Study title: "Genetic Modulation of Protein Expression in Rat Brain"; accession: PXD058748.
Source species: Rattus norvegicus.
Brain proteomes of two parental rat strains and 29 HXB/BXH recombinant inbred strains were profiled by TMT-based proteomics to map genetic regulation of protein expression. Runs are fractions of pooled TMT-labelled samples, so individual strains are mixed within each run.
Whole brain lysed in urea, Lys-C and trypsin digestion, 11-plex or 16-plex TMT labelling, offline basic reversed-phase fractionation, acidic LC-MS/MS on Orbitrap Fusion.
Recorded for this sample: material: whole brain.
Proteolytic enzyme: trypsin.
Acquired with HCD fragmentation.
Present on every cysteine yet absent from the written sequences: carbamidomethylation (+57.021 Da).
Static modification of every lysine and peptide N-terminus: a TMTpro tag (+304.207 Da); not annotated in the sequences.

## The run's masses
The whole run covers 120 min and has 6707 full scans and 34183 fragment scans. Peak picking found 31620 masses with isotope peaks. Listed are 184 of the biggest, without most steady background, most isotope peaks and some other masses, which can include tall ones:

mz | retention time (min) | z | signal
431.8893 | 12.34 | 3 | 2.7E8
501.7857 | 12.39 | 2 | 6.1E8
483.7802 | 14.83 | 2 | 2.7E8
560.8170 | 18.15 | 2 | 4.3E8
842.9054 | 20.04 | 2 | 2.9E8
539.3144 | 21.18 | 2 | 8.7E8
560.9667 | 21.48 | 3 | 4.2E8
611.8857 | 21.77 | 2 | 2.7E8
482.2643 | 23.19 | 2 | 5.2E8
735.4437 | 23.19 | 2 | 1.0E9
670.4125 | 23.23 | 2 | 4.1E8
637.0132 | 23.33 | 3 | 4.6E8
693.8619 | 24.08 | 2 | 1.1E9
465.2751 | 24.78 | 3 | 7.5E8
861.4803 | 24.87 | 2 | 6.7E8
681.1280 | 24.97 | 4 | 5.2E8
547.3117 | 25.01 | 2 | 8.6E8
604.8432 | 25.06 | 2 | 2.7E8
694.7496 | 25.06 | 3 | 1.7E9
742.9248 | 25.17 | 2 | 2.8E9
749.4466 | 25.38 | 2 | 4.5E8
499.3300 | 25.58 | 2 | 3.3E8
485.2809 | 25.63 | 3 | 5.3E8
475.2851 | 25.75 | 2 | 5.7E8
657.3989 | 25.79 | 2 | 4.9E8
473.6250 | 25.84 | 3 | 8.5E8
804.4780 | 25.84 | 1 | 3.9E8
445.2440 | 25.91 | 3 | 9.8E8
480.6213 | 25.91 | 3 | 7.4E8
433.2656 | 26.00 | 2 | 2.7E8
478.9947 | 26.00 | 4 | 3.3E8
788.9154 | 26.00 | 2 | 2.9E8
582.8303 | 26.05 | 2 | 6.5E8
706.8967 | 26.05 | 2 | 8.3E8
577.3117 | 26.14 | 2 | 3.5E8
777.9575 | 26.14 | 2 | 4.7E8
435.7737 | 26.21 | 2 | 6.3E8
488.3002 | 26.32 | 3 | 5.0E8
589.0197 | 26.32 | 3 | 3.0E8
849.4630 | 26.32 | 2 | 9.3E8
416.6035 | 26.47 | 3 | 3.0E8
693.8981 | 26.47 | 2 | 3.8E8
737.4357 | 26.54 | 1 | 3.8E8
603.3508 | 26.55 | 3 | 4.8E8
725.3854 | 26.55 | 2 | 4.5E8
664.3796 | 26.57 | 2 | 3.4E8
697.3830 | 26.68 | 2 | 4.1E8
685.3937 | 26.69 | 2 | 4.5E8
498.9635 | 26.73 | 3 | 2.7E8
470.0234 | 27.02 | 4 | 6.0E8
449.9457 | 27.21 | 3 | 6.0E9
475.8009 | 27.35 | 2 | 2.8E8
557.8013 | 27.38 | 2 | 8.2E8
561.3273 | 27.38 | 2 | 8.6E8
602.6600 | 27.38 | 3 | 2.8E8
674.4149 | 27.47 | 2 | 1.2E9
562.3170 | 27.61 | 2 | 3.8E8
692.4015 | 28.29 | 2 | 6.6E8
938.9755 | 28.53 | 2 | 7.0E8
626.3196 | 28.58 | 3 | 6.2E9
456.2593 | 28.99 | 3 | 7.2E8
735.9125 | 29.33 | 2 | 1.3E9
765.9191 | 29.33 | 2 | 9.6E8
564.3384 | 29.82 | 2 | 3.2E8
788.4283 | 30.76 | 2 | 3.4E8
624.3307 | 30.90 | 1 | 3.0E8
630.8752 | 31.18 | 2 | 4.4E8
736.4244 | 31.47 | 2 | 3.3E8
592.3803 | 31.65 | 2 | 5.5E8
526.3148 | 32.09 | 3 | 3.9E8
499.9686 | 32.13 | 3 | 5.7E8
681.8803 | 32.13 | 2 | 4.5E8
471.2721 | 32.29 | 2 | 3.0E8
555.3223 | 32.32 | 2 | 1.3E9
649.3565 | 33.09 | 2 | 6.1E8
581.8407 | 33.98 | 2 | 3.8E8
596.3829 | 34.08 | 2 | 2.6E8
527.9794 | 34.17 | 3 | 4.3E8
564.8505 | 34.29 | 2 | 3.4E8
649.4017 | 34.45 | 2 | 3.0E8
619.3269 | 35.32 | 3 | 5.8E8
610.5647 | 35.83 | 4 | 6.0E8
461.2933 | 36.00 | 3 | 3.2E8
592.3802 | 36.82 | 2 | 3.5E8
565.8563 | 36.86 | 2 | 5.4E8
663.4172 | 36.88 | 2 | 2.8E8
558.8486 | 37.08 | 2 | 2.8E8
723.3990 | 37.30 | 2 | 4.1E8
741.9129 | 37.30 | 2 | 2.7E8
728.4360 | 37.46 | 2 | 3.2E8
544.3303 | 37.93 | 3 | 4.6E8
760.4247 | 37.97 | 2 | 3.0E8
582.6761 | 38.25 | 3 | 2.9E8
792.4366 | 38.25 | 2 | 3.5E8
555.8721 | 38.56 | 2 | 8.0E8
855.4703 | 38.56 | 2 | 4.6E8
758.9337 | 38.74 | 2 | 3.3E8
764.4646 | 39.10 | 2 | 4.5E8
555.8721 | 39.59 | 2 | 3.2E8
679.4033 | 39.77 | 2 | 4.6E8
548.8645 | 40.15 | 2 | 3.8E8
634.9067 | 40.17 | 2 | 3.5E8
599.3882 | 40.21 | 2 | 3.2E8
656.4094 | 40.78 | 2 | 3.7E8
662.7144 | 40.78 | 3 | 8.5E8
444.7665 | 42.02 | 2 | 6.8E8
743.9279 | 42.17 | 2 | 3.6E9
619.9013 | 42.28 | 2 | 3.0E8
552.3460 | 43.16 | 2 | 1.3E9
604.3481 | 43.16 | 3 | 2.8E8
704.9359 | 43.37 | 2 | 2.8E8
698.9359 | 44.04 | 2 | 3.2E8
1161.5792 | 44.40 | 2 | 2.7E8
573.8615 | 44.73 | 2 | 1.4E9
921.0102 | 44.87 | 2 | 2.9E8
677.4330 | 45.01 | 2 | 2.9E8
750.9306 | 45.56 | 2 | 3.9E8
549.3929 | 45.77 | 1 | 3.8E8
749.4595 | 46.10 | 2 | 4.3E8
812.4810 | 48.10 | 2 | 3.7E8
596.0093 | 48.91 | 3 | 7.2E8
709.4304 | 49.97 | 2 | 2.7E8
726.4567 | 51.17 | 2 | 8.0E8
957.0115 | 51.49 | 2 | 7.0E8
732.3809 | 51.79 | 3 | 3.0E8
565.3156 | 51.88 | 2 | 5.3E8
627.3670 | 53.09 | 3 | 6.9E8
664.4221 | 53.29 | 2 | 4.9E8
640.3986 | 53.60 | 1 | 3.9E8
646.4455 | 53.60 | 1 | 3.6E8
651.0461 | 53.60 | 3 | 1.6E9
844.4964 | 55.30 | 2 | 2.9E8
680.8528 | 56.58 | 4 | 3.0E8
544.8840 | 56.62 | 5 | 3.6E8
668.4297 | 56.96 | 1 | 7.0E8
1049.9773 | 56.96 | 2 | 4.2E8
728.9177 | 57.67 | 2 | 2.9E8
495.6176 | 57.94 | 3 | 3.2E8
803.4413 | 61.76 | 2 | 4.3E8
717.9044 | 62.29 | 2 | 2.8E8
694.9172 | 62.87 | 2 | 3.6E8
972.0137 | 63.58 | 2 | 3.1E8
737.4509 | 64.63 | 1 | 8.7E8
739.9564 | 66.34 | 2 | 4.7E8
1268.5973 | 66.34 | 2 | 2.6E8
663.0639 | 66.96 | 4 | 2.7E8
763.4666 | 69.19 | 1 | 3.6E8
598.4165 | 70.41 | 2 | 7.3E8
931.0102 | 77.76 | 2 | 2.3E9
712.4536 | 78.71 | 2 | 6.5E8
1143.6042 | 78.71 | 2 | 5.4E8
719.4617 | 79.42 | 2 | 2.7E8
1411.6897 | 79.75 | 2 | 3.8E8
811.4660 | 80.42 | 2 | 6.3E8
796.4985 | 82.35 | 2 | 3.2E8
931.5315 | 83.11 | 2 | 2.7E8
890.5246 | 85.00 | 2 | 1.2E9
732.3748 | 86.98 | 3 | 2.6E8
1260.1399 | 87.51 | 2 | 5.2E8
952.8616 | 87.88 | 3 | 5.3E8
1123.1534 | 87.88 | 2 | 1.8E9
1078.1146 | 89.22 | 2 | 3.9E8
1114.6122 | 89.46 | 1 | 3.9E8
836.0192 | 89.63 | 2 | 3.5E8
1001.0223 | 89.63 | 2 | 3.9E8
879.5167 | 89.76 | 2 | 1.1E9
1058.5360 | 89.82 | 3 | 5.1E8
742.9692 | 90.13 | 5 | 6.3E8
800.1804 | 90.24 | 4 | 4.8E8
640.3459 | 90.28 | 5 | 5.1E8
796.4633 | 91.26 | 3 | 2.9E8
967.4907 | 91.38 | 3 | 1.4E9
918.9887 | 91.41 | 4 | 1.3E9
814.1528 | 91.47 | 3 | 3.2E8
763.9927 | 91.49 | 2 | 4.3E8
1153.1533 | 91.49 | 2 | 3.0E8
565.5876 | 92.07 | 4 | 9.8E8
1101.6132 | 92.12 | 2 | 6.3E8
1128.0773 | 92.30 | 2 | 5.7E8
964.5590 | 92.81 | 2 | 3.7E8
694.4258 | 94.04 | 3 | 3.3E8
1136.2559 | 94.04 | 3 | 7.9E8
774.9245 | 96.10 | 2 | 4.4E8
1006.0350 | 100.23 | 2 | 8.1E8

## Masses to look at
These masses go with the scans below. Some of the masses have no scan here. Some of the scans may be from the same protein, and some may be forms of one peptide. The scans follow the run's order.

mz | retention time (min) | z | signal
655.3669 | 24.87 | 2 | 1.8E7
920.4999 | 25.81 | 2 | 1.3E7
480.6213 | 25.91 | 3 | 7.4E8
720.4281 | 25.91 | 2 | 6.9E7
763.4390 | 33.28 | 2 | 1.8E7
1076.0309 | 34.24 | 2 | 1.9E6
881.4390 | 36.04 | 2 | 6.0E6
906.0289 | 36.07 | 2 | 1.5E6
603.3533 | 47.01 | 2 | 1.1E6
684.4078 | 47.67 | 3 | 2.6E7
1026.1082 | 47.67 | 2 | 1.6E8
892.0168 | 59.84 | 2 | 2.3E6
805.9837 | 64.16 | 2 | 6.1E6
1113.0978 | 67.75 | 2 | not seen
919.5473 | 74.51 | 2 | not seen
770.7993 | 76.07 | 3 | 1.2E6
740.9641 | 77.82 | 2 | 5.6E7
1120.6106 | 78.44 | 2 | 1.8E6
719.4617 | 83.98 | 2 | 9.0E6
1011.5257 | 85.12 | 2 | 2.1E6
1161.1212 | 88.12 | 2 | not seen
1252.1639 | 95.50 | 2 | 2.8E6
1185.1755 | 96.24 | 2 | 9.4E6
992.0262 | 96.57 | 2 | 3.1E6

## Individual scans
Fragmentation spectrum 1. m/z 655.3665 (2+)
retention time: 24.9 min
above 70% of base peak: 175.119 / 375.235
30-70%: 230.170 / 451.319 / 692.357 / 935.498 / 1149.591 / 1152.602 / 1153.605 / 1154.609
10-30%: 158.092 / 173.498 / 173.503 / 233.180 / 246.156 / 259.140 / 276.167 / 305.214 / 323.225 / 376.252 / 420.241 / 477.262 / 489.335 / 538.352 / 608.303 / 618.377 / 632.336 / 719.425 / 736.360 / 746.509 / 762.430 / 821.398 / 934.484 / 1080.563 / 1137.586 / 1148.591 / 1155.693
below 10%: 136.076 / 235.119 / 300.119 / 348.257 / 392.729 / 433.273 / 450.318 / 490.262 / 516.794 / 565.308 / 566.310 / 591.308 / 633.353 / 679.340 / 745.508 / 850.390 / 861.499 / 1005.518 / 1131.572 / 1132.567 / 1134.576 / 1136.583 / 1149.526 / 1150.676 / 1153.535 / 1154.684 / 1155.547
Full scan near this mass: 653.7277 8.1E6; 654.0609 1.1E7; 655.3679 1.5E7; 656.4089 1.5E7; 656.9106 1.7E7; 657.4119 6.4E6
Ion assignments: 175.12: y1 | 276.17: y2 | 375.24: y3 | 490.26: y4 | 591.31: y5 | 692.36: y6 | 821.40: y7 | 934.48: y8 | 376.25: b1 | 489.34: b2 | 618.38: b3 | 719.43: b4 | 935.50: b6 | 158.09: y1-NH3 | 259.14: y2-NH3 | 348.26: a1 | 305.21: cleaved tag
Call: AIETTDVTR - 99%

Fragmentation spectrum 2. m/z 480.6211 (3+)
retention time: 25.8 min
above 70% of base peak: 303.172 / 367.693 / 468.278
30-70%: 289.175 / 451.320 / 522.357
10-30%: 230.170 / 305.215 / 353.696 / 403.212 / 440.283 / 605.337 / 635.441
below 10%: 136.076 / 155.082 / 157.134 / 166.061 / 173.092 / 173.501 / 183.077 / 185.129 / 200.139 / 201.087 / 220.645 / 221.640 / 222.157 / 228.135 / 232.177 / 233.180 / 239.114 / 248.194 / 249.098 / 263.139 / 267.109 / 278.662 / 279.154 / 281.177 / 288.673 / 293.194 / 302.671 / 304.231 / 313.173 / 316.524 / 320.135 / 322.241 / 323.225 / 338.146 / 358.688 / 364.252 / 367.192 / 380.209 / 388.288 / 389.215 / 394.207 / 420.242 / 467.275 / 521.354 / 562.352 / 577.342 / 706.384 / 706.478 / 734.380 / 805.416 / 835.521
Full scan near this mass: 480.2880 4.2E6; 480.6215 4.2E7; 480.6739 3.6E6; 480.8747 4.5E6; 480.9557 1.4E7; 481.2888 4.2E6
Ion assignments: 451.32: y1 | 522.36: y2 | 635.44: y3 | 706.48: y4 | 835.52: y5 | 468.28: b1 | 605.34: b2 | 303.17: b2++ | 734.38: b3 | 367.69: b3++ | 805.42: b4 | 403.21: b4++ | 358.69: b3-H2O++ | 394.21: b4-H2O++ | 440.28: a1 | 577.34: a2 | 706.38: a3 | 157.13: AL-CO internal | 173.09: EA-CO internal | 183.08: EA-H2O internal | 185.13: AL internal | 201.09: EA internal | 239.11: HE-CO internal | 249.10: HE-H2O internal | 267.11: HE internal | 320.14: HEA-H2O internal | 338.15: HEA internal | 136.08: immonium Y | 305.22: cleaved tag
Call: YHEALAK - 99%

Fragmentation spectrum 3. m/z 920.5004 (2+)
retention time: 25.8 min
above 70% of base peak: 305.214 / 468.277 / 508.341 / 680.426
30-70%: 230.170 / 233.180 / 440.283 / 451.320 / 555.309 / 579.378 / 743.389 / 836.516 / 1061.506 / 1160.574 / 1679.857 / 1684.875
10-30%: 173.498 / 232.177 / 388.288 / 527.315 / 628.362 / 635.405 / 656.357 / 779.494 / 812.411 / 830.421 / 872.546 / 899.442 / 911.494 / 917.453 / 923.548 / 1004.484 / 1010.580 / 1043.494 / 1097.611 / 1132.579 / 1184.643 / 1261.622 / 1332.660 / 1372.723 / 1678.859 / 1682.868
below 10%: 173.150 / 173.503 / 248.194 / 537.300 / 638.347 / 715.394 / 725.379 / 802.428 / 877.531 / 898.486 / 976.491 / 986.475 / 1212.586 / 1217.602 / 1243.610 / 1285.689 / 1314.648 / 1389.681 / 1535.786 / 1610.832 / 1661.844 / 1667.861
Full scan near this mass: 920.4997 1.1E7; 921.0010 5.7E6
Ion assignments: 451.32: y1 | 508.34: y2 | 579.38: y3 | 680.43: y4 | 779.49: y5 | 836.52: y6 | 923.55: y7 | 1010.58: y8 | 1097.61: y9 | 1184.64: y10 | 1285.69: y11 | 1372.72: y12 | 468.28: b1 | 555.31: b2 | 656.36: b3 | 743.39: b4 | 830.42: b5 | 917.45: b6 | 1004.48: b7 | 1061.51: b8 | 1160.57: b9 | 1261.62: b10 | 1332.66: b11 | 1389.68: b12 | 537.30: b2-H2O | 638.35: b3-H2O | 725.38: b4-H2O | 812.41: b5-H2O | 899.44: b6-H2O | 986.48: b7-H2O | 1043.49: b8-H2O | 1243.61: b10-H2O | 1314.65: b11-H2O | 440.28: a1 | 527.32: a2 | 628.36: a3 | 715.39: a4 | 802.43: a5 | 976.49: a7 | 1132.58: a9 | 911.49: p-H2O++ | 305.21: cleaved tag
Call: YSTSSSSGVTAGK - 99%

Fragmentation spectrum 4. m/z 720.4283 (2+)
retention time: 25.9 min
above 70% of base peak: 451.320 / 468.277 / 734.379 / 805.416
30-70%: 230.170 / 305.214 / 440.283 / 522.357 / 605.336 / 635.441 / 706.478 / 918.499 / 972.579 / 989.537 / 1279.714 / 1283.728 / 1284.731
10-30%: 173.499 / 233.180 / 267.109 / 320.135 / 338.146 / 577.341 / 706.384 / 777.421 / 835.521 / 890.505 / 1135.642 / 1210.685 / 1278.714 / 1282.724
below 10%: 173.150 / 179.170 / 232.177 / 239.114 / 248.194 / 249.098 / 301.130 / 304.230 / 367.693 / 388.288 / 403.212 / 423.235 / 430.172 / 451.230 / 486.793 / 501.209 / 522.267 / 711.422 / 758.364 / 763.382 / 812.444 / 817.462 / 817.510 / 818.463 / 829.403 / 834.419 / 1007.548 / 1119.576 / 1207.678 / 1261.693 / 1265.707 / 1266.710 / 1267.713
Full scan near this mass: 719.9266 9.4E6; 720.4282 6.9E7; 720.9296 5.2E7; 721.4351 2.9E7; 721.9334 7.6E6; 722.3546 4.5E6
Same neutral mass as scan 2, at another charge and at about the same time. Shared peaks include scan 2's b3, b4, b4++, y1, y2, y3, y4 and y5.
Ion assignments: 451.32: y1 | 522.36: y2 | 635.44: y3 | 706.48: y4 | 835.52: y5 | 972.58: y6 | 486.79: y6++ | 468.28: b1 | 605.34: b2 | 734.38: b3 | 805.42: b4 | 403.21: b4++ | 918.50: b5 | 989.54: b6 | 817.51: y5-H2O | 440.28: a1 | 577.34: a2 | 706.38: a3 | 777.42: a4 | 890.51: a5 | 711.42: p-H2O++ | 239.11: HE-CO internal | 249.10: HE-H2O internal | 267.11: HE internal | 320.14: HEA-H2O internal | 338.15: HEA internal | 451.23: HEAL internal | 305.21: cleaved tag
Call: YHEALAK - 99%

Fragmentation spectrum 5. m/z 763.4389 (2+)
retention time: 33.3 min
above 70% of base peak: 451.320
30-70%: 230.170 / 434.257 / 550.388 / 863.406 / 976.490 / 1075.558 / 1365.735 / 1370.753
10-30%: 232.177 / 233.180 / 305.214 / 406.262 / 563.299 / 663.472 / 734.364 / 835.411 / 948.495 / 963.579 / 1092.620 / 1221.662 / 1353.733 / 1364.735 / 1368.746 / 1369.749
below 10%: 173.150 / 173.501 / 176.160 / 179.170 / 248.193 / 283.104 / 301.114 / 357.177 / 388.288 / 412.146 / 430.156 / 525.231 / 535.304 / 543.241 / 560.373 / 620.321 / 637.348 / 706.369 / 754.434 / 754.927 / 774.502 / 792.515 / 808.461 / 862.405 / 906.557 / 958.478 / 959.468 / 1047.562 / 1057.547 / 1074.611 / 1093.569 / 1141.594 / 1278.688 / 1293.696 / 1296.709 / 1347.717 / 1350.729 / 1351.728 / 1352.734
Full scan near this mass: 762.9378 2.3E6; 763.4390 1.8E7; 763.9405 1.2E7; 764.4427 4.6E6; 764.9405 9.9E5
Ion assignments: 451.32: y1 | 550.39: y2 | 663.47: y3 | 792.52: y4 | 906.56: y5 | 963.58: y6 | 1092.62: y7 | 434.26: b1 | 563.30: b2 | 620.32: b3 | 734.36: b4 | 863.41: b5 | 976.49: b6 | 1075.56: b7 | 774.50: y4-H2O | 1074.61: y7-H2O | 958.48: b6-H2O | 959.47: b6-NH3 | 1057.55: b7-H2O | 406.26: a1 | 535.30: a2 | 706.37: a4 | 835.41: a5 | 948.50: a6 | 1047.56: a7 | 754.43: p-H2O++ | 754.93: p-NH3++ | 283.10: EGN-H2O internal | 301.11: EGN internal | 357.18: NEL internal | 430.16: EGNE internal | 305.21: cleaved tag
Call: EEGNELVK - 99%

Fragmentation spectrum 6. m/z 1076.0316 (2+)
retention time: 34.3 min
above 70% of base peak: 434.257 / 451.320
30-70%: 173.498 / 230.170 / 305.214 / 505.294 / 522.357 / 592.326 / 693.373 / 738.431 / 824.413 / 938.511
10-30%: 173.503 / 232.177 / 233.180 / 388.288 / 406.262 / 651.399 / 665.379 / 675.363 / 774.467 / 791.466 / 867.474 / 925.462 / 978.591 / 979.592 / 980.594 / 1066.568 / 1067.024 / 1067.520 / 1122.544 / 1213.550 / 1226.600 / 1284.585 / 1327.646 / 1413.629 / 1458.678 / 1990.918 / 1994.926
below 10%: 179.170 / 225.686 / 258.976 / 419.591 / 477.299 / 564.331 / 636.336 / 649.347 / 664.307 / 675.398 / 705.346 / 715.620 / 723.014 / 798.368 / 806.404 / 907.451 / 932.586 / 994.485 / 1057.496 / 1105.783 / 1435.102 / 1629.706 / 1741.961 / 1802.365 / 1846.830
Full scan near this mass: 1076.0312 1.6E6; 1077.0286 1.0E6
Ion assignments: 451.32: y1 | 522.36: y2 | 651.40: y3 | 738.43: y4 | 867.47: y5 | 938.51: y6 | 1066.57: y7 | 1226.60: y8 | 1327.65: y9 | 1458.68: y10 | 434.26: b1 | 505.29: b2 | 592.33: b3 | 693.37: b4 | 824.41: b5 | 925.46: b6 | 1213.55: b8 | 1284.59: b9 | 1413.63: b10 | 1629.71: b12 | 675.36: b4-H2O | 806.40: b5-H2O | 907.45: b6-H2O | 406.26: a1 | 477.30: a2 | 564.33: a3 | 665.38: a4 | 1067.02: p-H2O++ | 1067.52: p-NH3++ | 305.21: cleaved tag
Call: EASTMTCQAESEAK - 99%

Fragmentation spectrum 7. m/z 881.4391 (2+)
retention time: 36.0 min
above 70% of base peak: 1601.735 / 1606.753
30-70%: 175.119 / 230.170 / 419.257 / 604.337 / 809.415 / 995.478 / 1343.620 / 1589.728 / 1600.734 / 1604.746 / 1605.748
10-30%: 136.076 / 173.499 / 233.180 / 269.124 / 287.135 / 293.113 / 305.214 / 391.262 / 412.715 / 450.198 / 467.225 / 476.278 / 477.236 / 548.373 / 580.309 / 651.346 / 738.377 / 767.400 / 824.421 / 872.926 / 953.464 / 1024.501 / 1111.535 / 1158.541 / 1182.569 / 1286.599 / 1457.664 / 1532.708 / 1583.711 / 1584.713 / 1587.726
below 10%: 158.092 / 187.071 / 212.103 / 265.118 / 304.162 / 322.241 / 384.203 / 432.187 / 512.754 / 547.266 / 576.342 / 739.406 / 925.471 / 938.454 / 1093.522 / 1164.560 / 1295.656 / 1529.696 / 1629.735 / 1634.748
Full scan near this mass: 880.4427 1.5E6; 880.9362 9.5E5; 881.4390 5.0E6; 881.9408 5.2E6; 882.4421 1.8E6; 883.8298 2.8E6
Ion assignments: 175.12: y1 | 304.16: y2 | 467.23: y3 | 580.31: y4 | 651.35: y5 | 738.38: y6 | 809.42: y7 | 938.45: y8 | 995.48: y9 | 1158.54: y10 | 1286.60: y11 | 1343.62: y12 | 419.26: b1 | 476.28: b2 | 604.34: b3 | 767.40: b4 | 824.42: b5 | 953.46: b6 | 1024.50: b7 | 1111.54: b8 | 1182.57: b9 | 1295.66: b10 | 158.09: y1-NH3 | 287.14: y2-NH3 | 450.20: y3-NH3 | 1093.52: b8-H2O | 1164.56: b9-H2O | 391.26: a1 | 576.34: a3 | 739.41: a4 | 925.47: a6 | 872.93: p-NH3++ | 187.07: GE internal | 265.12: YE-CO internal | 293.11: YE internal | 477.24: ALYE internal | 136.08: immonium Y | 305.21: cleaved tag
Call: NGQYGEASALYER - 99%

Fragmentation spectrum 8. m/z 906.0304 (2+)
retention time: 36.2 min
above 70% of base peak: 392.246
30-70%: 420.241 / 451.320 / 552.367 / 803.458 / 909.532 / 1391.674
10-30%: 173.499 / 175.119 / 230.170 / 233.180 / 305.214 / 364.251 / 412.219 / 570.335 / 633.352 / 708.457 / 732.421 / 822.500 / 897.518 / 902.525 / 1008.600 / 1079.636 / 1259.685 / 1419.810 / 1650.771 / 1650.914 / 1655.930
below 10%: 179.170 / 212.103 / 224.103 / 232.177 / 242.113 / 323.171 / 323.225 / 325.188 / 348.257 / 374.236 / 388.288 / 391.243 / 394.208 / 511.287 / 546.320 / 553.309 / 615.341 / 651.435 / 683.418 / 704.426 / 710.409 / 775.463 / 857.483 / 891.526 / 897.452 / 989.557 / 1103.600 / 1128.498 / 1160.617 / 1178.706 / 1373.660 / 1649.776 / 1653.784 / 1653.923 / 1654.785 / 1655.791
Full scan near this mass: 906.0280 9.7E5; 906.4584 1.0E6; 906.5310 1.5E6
Ion assignments: 451.32: y1 | 552.37: y2 | 651.44: y3 | 708.46: y4 | 822.50: y5 | 909.53: y6 | 1008.60: y7 | 1079.64: y8 | 1178.71: y9 | 1419.81: y12 | 710.41: y12++ | 392.25: b1 | 546.32: b3 | 633.35: b4 | 732.42: b5 | 803.46: b6 | 902.53: b7 | 989.56: b8 | 1103.60: b9 | 1160.62: b10 | 1259.69: b11 | 891.53: y6-H2O | 615.34: b4-H2O | 364.25: a1 | 704.43: a5 | 775.46: a6 | 897.52: p-NH3++ | 224.10: PGS-H2O internal | 242.11: PGS internal | 412.22: PGSVA internal | 511.29: PGSVAV internal | 305.21: cleaved tag
Call: SPGSVAVSNGVTK - 99%

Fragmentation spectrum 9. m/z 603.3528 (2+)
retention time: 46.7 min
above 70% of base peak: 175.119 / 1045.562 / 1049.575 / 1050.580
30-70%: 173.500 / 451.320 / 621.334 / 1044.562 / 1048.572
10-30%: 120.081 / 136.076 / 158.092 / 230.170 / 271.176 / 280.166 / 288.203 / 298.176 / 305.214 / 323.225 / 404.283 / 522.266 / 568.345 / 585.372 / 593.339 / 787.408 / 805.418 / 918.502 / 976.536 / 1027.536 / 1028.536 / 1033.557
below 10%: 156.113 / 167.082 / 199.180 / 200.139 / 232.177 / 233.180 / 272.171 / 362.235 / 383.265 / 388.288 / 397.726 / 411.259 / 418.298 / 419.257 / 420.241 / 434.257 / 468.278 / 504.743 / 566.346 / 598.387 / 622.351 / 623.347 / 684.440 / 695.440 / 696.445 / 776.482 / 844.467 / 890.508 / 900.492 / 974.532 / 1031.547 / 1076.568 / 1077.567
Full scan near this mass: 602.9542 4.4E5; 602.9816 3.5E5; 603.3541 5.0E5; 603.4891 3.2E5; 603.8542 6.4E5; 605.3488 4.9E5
Ion assignments: 175.12: y1 | 288.20: y2 | 585.37: y5 | 684.44: y6 | 844.47: y7 | 362.24: b1 | 522.27: b2 | 621.33: b3 | 805.42: b5 | 918.50: b6 | 158.09: y1-NH3 | 271.18: y2-NH3 | 568.35: y5-NH3 | 787.41: b5-H2O | 900.49: b6-H2O | 593.34: a3 | 890.51: a6 | 280.17: PSL-H2O internal | 298.18: PSL internal | 411.26: PSLI internal | 305.21: cleaved tag
Call: GCVPSLIR - 99%

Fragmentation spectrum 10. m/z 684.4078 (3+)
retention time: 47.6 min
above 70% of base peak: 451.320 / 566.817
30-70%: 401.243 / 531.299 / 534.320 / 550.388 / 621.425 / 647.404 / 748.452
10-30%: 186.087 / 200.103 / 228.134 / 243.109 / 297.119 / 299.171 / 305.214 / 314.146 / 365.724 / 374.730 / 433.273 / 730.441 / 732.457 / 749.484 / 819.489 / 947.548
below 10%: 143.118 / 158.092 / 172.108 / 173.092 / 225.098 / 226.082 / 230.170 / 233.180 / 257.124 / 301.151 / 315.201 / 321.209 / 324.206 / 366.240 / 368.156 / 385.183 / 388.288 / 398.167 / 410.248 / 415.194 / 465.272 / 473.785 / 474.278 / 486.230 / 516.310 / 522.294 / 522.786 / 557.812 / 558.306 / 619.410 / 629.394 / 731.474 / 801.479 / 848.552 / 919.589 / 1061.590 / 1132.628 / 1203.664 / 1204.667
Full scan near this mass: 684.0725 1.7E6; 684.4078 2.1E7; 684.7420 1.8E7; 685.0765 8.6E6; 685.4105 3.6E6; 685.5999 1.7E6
Ion assignments: 451.32: y1 | 550.39: y2 | 621.43: y3 | 749.48: y4 | 848.55: y5 | 919.59: y6 | 433.27: b1 | 534.32: b2 | 647.40: b3 | 748.45: b4 | 819.49: b5 | 947.55: b6 | 1061.59: b7 | 1132.63: b8 | 1203.66: b9 | 731.47: y4-H2O | 732.46: y4-NH3 | 516.31: b2-H2O | 629.39: b3-H2O | 730.44: b4-H2O | 801.48: b5-H2O | 619.41: a3 | 158.09: NA-CO internal | 172.11: AQ-CO internal | 173.09: TA internal | 186.09: NA internal | 200.10: AQ internal | 228.13: VQ internal | 243.11: QN internal | 257.12: NAA internal | 299.17: AVQ internal | 301.15: TAQ internal | 314.15: AQN internal | 385.18: AQNA internal | 415.19: TAQN internal | 305.21: cleaved tag | 1204.67: b9 iso1
Call: QTITAQNAAVQAVK - 99%

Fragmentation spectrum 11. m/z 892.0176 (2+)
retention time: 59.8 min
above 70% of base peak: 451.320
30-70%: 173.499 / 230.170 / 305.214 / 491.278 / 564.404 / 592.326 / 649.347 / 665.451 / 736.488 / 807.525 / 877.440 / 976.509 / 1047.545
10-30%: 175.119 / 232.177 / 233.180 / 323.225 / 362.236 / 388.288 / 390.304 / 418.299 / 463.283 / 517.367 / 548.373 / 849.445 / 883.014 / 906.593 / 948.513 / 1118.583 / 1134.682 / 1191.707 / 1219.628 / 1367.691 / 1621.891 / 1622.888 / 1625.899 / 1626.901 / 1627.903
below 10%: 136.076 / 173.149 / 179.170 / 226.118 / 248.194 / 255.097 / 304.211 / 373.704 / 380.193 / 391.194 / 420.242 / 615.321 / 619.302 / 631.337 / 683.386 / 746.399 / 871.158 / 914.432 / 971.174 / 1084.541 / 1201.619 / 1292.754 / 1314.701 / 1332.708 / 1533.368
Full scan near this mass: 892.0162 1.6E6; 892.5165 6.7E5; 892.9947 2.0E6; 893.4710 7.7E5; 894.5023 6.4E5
Ion assignments: 451.32: y1 | 564.40: y2 | 665.45: y3 | 736.49: y4 | 807.53: y5 | 906.59: y6 | 1134.68: y8 | 1191.71: y9 | 1292.75: y10 | 362.24: b1 | 491.28: b2 | 592.33: b3 | 649.35: b4 | 746.40: b5 | 877.44: b6 | 976.51: b7 | 1047.55: b8 | 1118.58: b9 | 1219.63: b10 | 1332.71: b11 | 631.34: b4-H2O | 1201.62: b10-H2O | 1314.70: b11-H2O | 463.28: a2 | 849.45: a6 | 948.51: a7 | 883.01: p-H2O++ | 305.21: cleaved tag
Call: GETGPMVAATLK - 99%

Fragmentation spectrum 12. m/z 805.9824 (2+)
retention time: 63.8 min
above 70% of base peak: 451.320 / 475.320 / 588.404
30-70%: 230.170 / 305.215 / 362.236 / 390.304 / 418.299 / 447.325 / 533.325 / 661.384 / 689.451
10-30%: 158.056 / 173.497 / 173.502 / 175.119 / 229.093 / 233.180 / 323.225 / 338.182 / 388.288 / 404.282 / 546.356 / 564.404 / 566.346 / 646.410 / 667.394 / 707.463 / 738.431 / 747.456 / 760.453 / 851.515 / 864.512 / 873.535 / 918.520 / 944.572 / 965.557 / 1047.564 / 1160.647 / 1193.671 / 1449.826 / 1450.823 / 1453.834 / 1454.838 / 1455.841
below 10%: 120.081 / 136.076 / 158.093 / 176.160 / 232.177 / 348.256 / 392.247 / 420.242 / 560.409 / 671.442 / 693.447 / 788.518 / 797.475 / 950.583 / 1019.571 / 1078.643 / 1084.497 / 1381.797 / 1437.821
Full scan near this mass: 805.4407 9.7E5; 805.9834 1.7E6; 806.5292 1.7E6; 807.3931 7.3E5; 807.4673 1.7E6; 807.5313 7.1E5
Ion assignments: 451.32: y1 | 564.40: y2 | 693.45: y3 | 864.51: y5 | 965.56: y6 | 1078.64: y7 | 1193.67: y8 | 418.30: b1 | 533.33: b2 | 646.41: b3 | 747.46: b4 | 918.52: b6 | 1047.56: b7 | 1160.65: b8 | 390.30: a1 | 1019.57: a7 | 797.48: p-NH3++ | 305.22: cleaved tag
Call: LDLTGNEIK - 99%

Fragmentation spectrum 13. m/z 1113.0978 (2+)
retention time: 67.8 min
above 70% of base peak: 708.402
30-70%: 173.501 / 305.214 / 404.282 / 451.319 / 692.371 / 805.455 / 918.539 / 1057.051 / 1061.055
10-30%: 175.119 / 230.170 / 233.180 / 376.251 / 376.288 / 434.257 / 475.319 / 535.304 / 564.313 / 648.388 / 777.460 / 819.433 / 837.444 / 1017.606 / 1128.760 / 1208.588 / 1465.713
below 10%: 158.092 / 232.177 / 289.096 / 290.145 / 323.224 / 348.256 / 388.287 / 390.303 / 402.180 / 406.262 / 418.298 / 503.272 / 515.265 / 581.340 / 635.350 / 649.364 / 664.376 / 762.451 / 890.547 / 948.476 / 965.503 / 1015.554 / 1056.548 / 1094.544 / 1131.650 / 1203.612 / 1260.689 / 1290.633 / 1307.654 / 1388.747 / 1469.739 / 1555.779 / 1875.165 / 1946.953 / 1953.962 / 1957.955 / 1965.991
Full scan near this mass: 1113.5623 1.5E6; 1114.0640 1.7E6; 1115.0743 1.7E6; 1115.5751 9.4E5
Ion assignments: 451.32: y1 | 708.40: y3 | 837.44: y4 | 965.50: y5 | 1094.54: y6 | 1208.59: y7 | 1307.65: y8 | 404.28: b1 | 564.31: b2 | 692.37: b3 | 805.46: b4 | 918.54: b5 | 1017.61: b6 | 1131.65: b7 | 1260.69: b8 | 1388.75: b9 | 819.43: y4-H2O | 948.48: y5-NH3 | 1290.63: y8-NH3 | 376.29: a1 | 664.38: a3 | 777.46: a4 | 890.55: a5 | 289.10: CQ internal | 402.18: CQL internal | 515.27: CQLL internal | 305.21: cleaved tag
Call: VCQLLVNEQEPCK - 99%

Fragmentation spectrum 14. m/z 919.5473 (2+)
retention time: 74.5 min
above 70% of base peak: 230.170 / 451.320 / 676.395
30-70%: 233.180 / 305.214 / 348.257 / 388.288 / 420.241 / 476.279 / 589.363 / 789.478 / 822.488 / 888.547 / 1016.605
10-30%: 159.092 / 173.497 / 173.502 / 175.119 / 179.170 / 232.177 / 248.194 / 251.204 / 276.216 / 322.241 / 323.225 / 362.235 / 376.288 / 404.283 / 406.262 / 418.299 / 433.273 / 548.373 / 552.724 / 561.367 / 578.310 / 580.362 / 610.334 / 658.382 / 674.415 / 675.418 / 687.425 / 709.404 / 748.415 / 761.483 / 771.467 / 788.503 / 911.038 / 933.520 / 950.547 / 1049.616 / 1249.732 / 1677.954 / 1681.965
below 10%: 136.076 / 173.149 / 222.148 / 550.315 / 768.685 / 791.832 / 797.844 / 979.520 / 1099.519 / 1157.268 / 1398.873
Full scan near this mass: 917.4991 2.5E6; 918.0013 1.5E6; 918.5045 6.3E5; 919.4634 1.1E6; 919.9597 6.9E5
Ion assignments: 451.32: y1 | 580.36: y2 | 709.40: y3 | 822.49: y4 | 950.55: y5 | 1049.62: y6 | 1249.73: y8 | 362.24: b1 | 476.28: b2 | 589.36: b3 | 676.40: b4 | 789.48: b5 | 888.55: b6 | 1016.61: b7 | 933.52: y5-NH3 | 658.38: b4-H2O | 771.47: b5-H2O | 561.37: a3 | 761.48: a5 | 911.04: p-NH3++ | 305.21: cleaved tag
Call: GNISIVQLEEK - 99%

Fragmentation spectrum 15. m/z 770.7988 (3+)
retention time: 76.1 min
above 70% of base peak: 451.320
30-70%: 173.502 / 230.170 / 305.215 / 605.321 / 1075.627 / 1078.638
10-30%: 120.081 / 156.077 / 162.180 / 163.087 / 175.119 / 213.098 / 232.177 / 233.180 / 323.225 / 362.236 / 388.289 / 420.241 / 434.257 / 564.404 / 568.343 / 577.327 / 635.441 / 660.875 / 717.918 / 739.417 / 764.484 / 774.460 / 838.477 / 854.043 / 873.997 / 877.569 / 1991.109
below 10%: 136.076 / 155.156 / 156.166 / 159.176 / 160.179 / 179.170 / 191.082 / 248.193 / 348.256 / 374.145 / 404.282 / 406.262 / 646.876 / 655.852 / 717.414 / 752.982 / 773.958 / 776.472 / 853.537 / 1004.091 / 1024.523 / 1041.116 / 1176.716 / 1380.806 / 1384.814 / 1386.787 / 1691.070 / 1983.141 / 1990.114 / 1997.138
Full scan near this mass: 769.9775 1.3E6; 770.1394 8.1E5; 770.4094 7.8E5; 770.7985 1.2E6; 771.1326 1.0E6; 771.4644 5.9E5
Ion assignments: 451.32: y1 | 564.40: y2 | 635.44: y3 | 764.48: y4 | 877.57: y5 | 1176.72: y8 | 853.54: y10++ | 362.24: b1 | 605.32: b4 | 660.88: b8++ | 717.41: b9++ | 773.96: b10++ | 838.48: b11++ | 874.00: b12++ | 577.33: a4 | 305.22: cleaved tag | 774.46: b10++ iso1 | 854.04: y10++ iso1
Call: GGGEPKGELLEAIK - 99%

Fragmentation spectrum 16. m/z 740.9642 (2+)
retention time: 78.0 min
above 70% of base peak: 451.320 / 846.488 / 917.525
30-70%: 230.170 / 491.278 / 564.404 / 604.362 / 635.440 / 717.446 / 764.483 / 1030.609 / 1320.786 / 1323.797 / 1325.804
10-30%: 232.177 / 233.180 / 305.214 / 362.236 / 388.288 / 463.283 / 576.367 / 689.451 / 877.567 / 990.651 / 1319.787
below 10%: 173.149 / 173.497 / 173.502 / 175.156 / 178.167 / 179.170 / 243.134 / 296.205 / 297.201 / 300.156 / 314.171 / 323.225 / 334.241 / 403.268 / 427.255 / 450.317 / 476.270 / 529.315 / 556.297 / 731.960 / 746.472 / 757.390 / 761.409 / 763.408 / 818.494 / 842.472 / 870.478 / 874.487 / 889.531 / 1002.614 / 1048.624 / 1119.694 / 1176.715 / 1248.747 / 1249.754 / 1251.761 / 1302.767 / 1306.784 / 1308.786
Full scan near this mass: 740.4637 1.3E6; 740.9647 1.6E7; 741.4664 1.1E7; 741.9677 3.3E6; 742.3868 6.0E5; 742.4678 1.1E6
Compared with scan 15, the neutral mass is about 829.46 Da lighter. Recurring here: that scan's b1, y1, y2, y3, y4 and y5.
Ion assignments: 451.32: y1 | 564.40: y2 | 635.44: y3 | 764.48: y4 | 877.57: y5 | 990.65: y6 | 1119.69: y7 | 362.24: b1 | 491.28: b2 | 604.36: b3 | 717.45: b4 | 846.49: b5 | 917.53: b6 | 1030.61: b7 | 746.47: y4-H2O | 334.24: a1 | 463.28: a2 | 576.37: a3 | 689.45: a4 | 818.49: a5 | 889.53: a6 | 1002.61: a7 | 731.96: p-H2O++ | 243.13: EL internal | 314.17: LEA internal | 427.26: LLEA internal | 305.21: cleaved tag
Call: GELLEAIK - 99%

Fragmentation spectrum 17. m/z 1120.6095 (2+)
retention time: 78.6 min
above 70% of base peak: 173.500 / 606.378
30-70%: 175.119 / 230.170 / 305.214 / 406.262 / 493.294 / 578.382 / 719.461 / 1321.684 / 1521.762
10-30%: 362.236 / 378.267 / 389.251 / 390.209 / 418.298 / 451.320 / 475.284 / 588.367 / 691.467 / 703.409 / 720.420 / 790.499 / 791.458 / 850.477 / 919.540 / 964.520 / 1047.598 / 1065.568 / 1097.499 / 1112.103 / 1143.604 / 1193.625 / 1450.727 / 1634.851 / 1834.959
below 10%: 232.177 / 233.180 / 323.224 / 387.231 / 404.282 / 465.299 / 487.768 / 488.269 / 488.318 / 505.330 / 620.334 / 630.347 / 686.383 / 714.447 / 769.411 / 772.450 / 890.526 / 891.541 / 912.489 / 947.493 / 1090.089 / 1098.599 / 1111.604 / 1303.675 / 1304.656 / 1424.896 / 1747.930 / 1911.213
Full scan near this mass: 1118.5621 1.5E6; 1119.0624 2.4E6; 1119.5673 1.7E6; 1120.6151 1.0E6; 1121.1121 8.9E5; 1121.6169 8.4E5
Ion assignments: 175.12: y1 | 389.25: y3 | 488.32: y4 | 703.41: y6 | 850.48: y7 | 964.52: y8 | 1065.57: y9 | 1193.63: y10 | 1321.68: y11 | 1450.73: y12 | 1521.76: y13 | 1634.85: y14 | 1747.93: y15 | 1834.96: y16 | 406.26: b1 | 493.29: b2 | 606.38: b3 | 719.46: b4 | 790.50: b5 | 919.54: b6 | 1047.60: b7 | 686.38: y6-NH3 | 947.49: y8-NH3 | 1303.68: y11-H2O | 1304.66: y11-NH3 | 475.28: b2-H2O | 588.37: b3-H2O | 378.27: a1 | 465.30: a2 | 578.38: a3 | 691.47: a4 | 891.54: a6 | 1111.60: p-H2O++ | 1112.10: p-NH3++ | 305.21: cleaved tag
Call: TSLIAEQQTNFNTVLTR - 99%

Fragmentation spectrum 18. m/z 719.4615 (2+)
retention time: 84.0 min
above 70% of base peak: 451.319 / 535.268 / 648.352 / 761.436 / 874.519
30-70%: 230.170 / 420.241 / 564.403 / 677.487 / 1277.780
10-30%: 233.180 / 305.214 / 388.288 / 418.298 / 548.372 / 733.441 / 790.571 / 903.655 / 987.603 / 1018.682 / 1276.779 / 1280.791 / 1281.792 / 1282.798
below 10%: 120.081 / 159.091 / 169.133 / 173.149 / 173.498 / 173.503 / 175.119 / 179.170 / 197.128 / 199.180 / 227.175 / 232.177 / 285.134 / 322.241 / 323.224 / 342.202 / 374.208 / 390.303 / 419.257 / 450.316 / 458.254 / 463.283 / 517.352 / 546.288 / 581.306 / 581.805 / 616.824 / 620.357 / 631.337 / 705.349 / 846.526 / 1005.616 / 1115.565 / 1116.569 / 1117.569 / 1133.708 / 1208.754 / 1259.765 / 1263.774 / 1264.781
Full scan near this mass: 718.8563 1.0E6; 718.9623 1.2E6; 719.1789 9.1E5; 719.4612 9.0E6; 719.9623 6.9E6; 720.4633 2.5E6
Ion assignments: 451.32: y1 | 564.40: y2 | 677.49: y3 | 790.57: y4 | 903.66: y5 | 1018.68: y6 | 420.24: b1 | 535.27: b2 | 648.35: b3 | 761.44: b4 | 874.52: b5 | 987.60: b6 | 620.36: a3 | 733.44: a4 | 846.53: a5 | 199.18: LI-CO internal | 227.18: LI internal | 342.20: DLI internal | 305.21: cleaved tag
Call: DDLILLK - 99%

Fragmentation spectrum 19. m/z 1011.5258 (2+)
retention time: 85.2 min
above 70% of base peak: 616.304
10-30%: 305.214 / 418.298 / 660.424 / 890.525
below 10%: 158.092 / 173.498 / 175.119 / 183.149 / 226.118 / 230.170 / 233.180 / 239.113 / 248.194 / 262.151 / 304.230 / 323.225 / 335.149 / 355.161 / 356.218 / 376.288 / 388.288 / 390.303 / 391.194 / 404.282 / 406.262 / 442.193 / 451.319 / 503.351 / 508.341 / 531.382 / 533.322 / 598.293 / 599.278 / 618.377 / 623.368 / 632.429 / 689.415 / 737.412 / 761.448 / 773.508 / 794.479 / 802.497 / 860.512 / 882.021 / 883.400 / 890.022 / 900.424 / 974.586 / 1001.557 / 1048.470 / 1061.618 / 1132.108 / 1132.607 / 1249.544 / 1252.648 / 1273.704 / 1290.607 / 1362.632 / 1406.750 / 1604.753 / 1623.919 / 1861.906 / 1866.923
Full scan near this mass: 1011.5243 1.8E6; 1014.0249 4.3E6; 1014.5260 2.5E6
Ion assignments: 175.12: y1 | 262.15: y2 | 391.19: y3 | 616.30: y5 | 1048.47: y9 | 1249.54: y11 | 1362.63: y12 | 1604.75: y14 | 418.30: b1 | 531.38: b2 | 660.42: b3 | 773.51: b4 | 974.59: b6 | 1061.62: b7 | 1406.75: b10 | 158.09: y1-NH3 | 598.29: y5-H2O | 599.28: y5-NH3 | 1273.70: b9-H2O | 390.30: a1 | 632.43: a3 | 226.12: PQ internal | 355.16: PQE internal | 356.22: LEL internal | 442.19: PQES internal | 305.21: cleaved tag
Call: LLELSNSMVDPQESR - 99%

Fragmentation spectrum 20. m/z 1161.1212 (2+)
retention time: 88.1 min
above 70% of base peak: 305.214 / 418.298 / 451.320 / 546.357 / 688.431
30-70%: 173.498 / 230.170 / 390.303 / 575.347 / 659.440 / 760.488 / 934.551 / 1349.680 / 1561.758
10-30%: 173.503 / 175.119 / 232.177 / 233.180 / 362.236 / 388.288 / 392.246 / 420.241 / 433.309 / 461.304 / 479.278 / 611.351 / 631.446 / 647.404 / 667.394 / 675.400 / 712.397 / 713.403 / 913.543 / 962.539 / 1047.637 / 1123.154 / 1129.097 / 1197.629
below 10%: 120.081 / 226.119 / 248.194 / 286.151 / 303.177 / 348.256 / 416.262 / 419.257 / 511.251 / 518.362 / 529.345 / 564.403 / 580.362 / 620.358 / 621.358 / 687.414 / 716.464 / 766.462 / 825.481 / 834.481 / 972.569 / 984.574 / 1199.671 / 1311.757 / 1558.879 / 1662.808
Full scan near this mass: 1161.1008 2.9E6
Ion assignments: 175.12: y1 | 303.18: y2 | 416.26: y3 | 529.35: y4 | 687.41: y6 | 834.48: y7 | 962.54: y8 | 1349.68: y12 | 1561.76: y14 | 1662.81: y15 | 418.30: b1 | 546.36: b2 | 659.44: b3 | 760.49: b4 | 972.57: b6 | 286.15: y2-NH3 | 390.30: a1 | 518.36: a2 | 631.45: a3 | 120.08: immonium F | 305.21: cleaved tag
Call: LQITPDSNGEQFSALIQR - 99%

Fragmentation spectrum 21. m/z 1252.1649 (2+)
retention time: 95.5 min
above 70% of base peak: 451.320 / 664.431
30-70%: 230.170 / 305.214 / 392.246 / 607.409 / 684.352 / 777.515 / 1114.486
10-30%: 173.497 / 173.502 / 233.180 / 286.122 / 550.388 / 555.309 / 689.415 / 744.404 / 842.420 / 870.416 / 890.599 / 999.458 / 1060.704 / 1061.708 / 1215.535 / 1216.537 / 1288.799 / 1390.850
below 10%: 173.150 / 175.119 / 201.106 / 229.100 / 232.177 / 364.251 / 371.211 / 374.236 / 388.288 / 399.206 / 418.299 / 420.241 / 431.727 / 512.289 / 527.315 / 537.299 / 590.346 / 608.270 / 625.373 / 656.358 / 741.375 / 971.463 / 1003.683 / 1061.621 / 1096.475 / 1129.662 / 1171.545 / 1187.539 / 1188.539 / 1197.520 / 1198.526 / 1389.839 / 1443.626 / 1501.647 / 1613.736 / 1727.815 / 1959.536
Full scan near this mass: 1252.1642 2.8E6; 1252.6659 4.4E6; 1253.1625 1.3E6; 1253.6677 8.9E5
Ion assignments: 451.32: y1 | 550.39: y2 | 607.41: y3 | 664.43: y4 | 777.52: y5 | 890.60: y6 | 1003.68: y7 | 1060.70: y8 | 1288.80: y10 | 1389.84: y11 | 392.25: b1 | 555.31: b2 | 684.35: b3 | 741.38: b4 | 870.42: b5 | 999.46: b6 | 1114.49: b7 | 1215.54: b8 | 1443.63: b10 | 1613.74: b12 | 537.30: b2-H2O | 1096.48: b7-H2O | 1197.52: b8-H2O | 364.25: a1 | 527.32: a2 | 656.36: a3 | 842.42: a5 | 971.46: a6 | 1187.54: a8 | 201.11: PM-CO internal | 229.10: PM internal | 286.12: PMG internal | 399.21: PMGL internal | 512.29: PMGLL internal | 625.37: PMGLLL internal | 305.21: cleaved tag | 1061.71: y8 iso1 | 1188.54: a8 iso1 | 1198.53: b8-H2O iso1 | 1216.54: b8 iso1
Call: SYEGEEDTPMGLLLGGVK - 99%

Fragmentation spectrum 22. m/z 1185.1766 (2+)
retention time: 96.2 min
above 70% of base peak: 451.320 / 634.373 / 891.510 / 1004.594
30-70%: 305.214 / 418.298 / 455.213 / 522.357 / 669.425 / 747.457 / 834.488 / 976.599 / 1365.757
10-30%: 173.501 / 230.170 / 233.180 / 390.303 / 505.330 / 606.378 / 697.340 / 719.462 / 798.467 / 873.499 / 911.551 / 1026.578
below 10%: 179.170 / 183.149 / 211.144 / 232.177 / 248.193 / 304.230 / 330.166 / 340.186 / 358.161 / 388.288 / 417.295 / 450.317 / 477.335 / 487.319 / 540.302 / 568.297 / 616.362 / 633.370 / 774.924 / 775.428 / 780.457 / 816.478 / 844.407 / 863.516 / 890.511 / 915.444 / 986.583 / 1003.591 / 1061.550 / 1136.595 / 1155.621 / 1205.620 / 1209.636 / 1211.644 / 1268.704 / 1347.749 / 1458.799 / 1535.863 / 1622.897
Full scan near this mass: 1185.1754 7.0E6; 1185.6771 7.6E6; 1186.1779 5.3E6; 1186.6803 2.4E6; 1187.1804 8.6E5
Ion assignments: 451.32: y1 | 522.36: y2 | 669.43: y3 | 798.47: y4 | 911.55: y5 | 1026.58: y6 | 1155.62: y7 | 1268.70: y8 | 1365.76: y9 | 1535.86: y11 | 1622.90: y12 | 418.30: b1 | 505.33: b2 | 634.37: b3 | 747.46: b4 | 834.49: b5 | 891.51: b6 | 1004.59: b7 | 1458.80: b11 | 780.46: y4-H2O | 1347.75: y9-H2O | 487.32: b2-H2O | 616.36: b3-H2O | 816.48: b5-H2O | 873.50: b6-H2O | 986.58: b7-H2O | 390.30: a1 | 477.34: a2 | 606.38: a3 | 719.46: a4 | 863.52: a6 | 976.60: a7 | 183.15: IP-CO internal | 211.14: IP internal | 330.17: SEI internal | 340.19: PLE internal | 358.16: LED internal | 455.21: PLED internal | 568.30: PLEDI internal | 697.34: PLEDIE internal | 305.21: cleaved tag
Call: LSEISGIPLEDIEFAK - 99%

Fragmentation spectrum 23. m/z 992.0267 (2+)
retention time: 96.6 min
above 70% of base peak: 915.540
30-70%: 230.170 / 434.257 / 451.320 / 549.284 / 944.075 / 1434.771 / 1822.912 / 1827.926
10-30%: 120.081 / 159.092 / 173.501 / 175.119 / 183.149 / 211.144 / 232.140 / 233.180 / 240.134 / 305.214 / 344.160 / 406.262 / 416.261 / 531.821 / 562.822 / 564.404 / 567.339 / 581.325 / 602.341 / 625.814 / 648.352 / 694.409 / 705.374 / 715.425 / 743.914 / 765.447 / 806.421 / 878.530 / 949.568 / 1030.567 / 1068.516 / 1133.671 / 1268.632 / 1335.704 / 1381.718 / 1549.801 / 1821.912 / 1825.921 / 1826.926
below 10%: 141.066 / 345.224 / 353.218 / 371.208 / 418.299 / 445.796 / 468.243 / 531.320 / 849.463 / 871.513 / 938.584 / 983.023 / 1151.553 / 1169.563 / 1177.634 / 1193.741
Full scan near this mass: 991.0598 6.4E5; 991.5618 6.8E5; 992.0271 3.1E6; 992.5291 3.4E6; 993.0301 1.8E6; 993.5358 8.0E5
Ion assignments: 175.12: y1 | 232.14: y2 | 345.22: y3 | 416.26: y4 | 602.34: y5 | 715.43: y6 | 915.54: y8 | 1030.57: y9 | 1177.63: y10 | 1335.70: y12 | 1434.77: y13 | 1549.80: y14 | 434.26: b1 | 549.28: b2 | 648.35: b3 | 705.37: b4 | 806.42: b5 | 1068.52: b7 | 1169.56: b8 | 1268.63: b9 | 1381.72: b10 | 1151.55: b8-H2O | 406.26: a1 | 983.02: p-H2O++ | 371.21: LWA internal | 120.08: immonium F | 159.09: immonium W | 305.21: cleaved tag
Call: EDVGTFDTVLWAIGR - 99%

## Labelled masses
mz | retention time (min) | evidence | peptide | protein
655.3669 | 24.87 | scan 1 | AIETTDVTR | Usp47
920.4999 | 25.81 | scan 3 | YSTSSSSGVTAGK | Immt
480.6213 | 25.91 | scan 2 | YHEALAK | Sod2
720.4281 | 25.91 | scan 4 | YHEALAK | Sod2
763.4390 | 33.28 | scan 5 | EEGNELVK | Tomm34
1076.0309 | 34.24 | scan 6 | EASTMTCQAESEAK | Gprin3
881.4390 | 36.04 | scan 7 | NGQYGEASALYER | Tomm34
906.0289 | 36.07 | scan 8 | SPGSVAVSNGVTK | Sec23ip
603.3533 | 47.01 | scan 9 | GCVPSLIR | Txnrd2
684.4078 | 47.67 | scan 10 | QTITAQNAAVQAVK | Immt
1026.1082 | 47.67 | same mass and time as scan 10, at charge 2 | QTITAQNAAVQAVK | Immt
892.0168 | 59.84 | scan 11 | GETGPMVAATLK | Ryr2
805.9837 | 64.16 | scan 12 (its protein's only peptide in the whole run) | LDLTGNEIK | Lrrtm2 (rests on one peptide)
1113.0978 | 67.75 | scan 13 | VCQLLVNEQEPCK | Usp47
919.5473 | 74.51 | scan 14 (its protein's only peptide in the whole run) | GNISIVQLEEK | Szt2 (rests on one peptide)
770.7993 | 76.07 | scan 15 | GGGEPKGELLEAIK | Sod2
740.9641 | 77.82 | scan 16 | GELLEAIK | Sod2
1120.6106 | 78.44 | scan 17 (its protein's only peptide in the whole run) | TSLIAEQQTNFNTVLTR | Rb1cc1 (rests on one peptide)
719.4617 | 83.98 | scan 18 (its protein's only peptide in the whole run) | DDLILLK | Stx17 (rests on one peptide)
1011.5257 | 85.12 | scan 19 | LLELSNSMVDPQESR | Gprin3
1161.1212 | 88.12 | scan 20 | LQITPDSNGEQFSALIQR | Nedd4l
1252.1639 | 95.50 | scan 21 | SYEGEEDTPMGLLLGGVK | Usp47
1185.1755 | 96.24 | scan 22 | LSEISGIPLEDIEFAK | Usp47
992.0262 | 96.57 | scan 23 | EDVGTFDTVLWAIGR | Txnrd2

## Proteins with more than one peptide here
- Scans 1, 13, 21 and 22: 4 peptides of Ubiquitin carboxyl-terminal hydrolase 47 (Usp47, A0A8I6A571). These scans cover residues 250-258, 691-708, 1147-1159 and 1279-1294 of its 1395 residues.
- Scans 2, 4, 15 and 16: 3 peptides of Superoxide dismutase [Mn], mitochondrial (Sod2, P07895). These scans cover residues 69-75 and 109-122 of its 222 residues.
- Scans 3 and 10: 2 peptides of MICOS complex subunit Mic60 (Immt, Q3KR86). These scans cover residues 33-45 and 189-202 of its 609 residues.
- Scans 5 and 7: 2 peptides of Mitochondrial import receptor subunit TOM34 (Tomm34, Q3KRD5). These scans cover residues 22-34 and 198-205 of its 309 residues.
- Scans 6 and 19: 2 peptides of GPRIN family member 3 (Gprin3, A0ABK0LZG4). These scans cover residues 342-355 and 417-431 of its 812 residues.
- Scans 9 and 23: 2 peptides of Thioredoxin reductase 2, mitochondrial (Txnrd2, Q9Z0J5). These scans cover residues 280-287 and 306-320 of its 526 residues.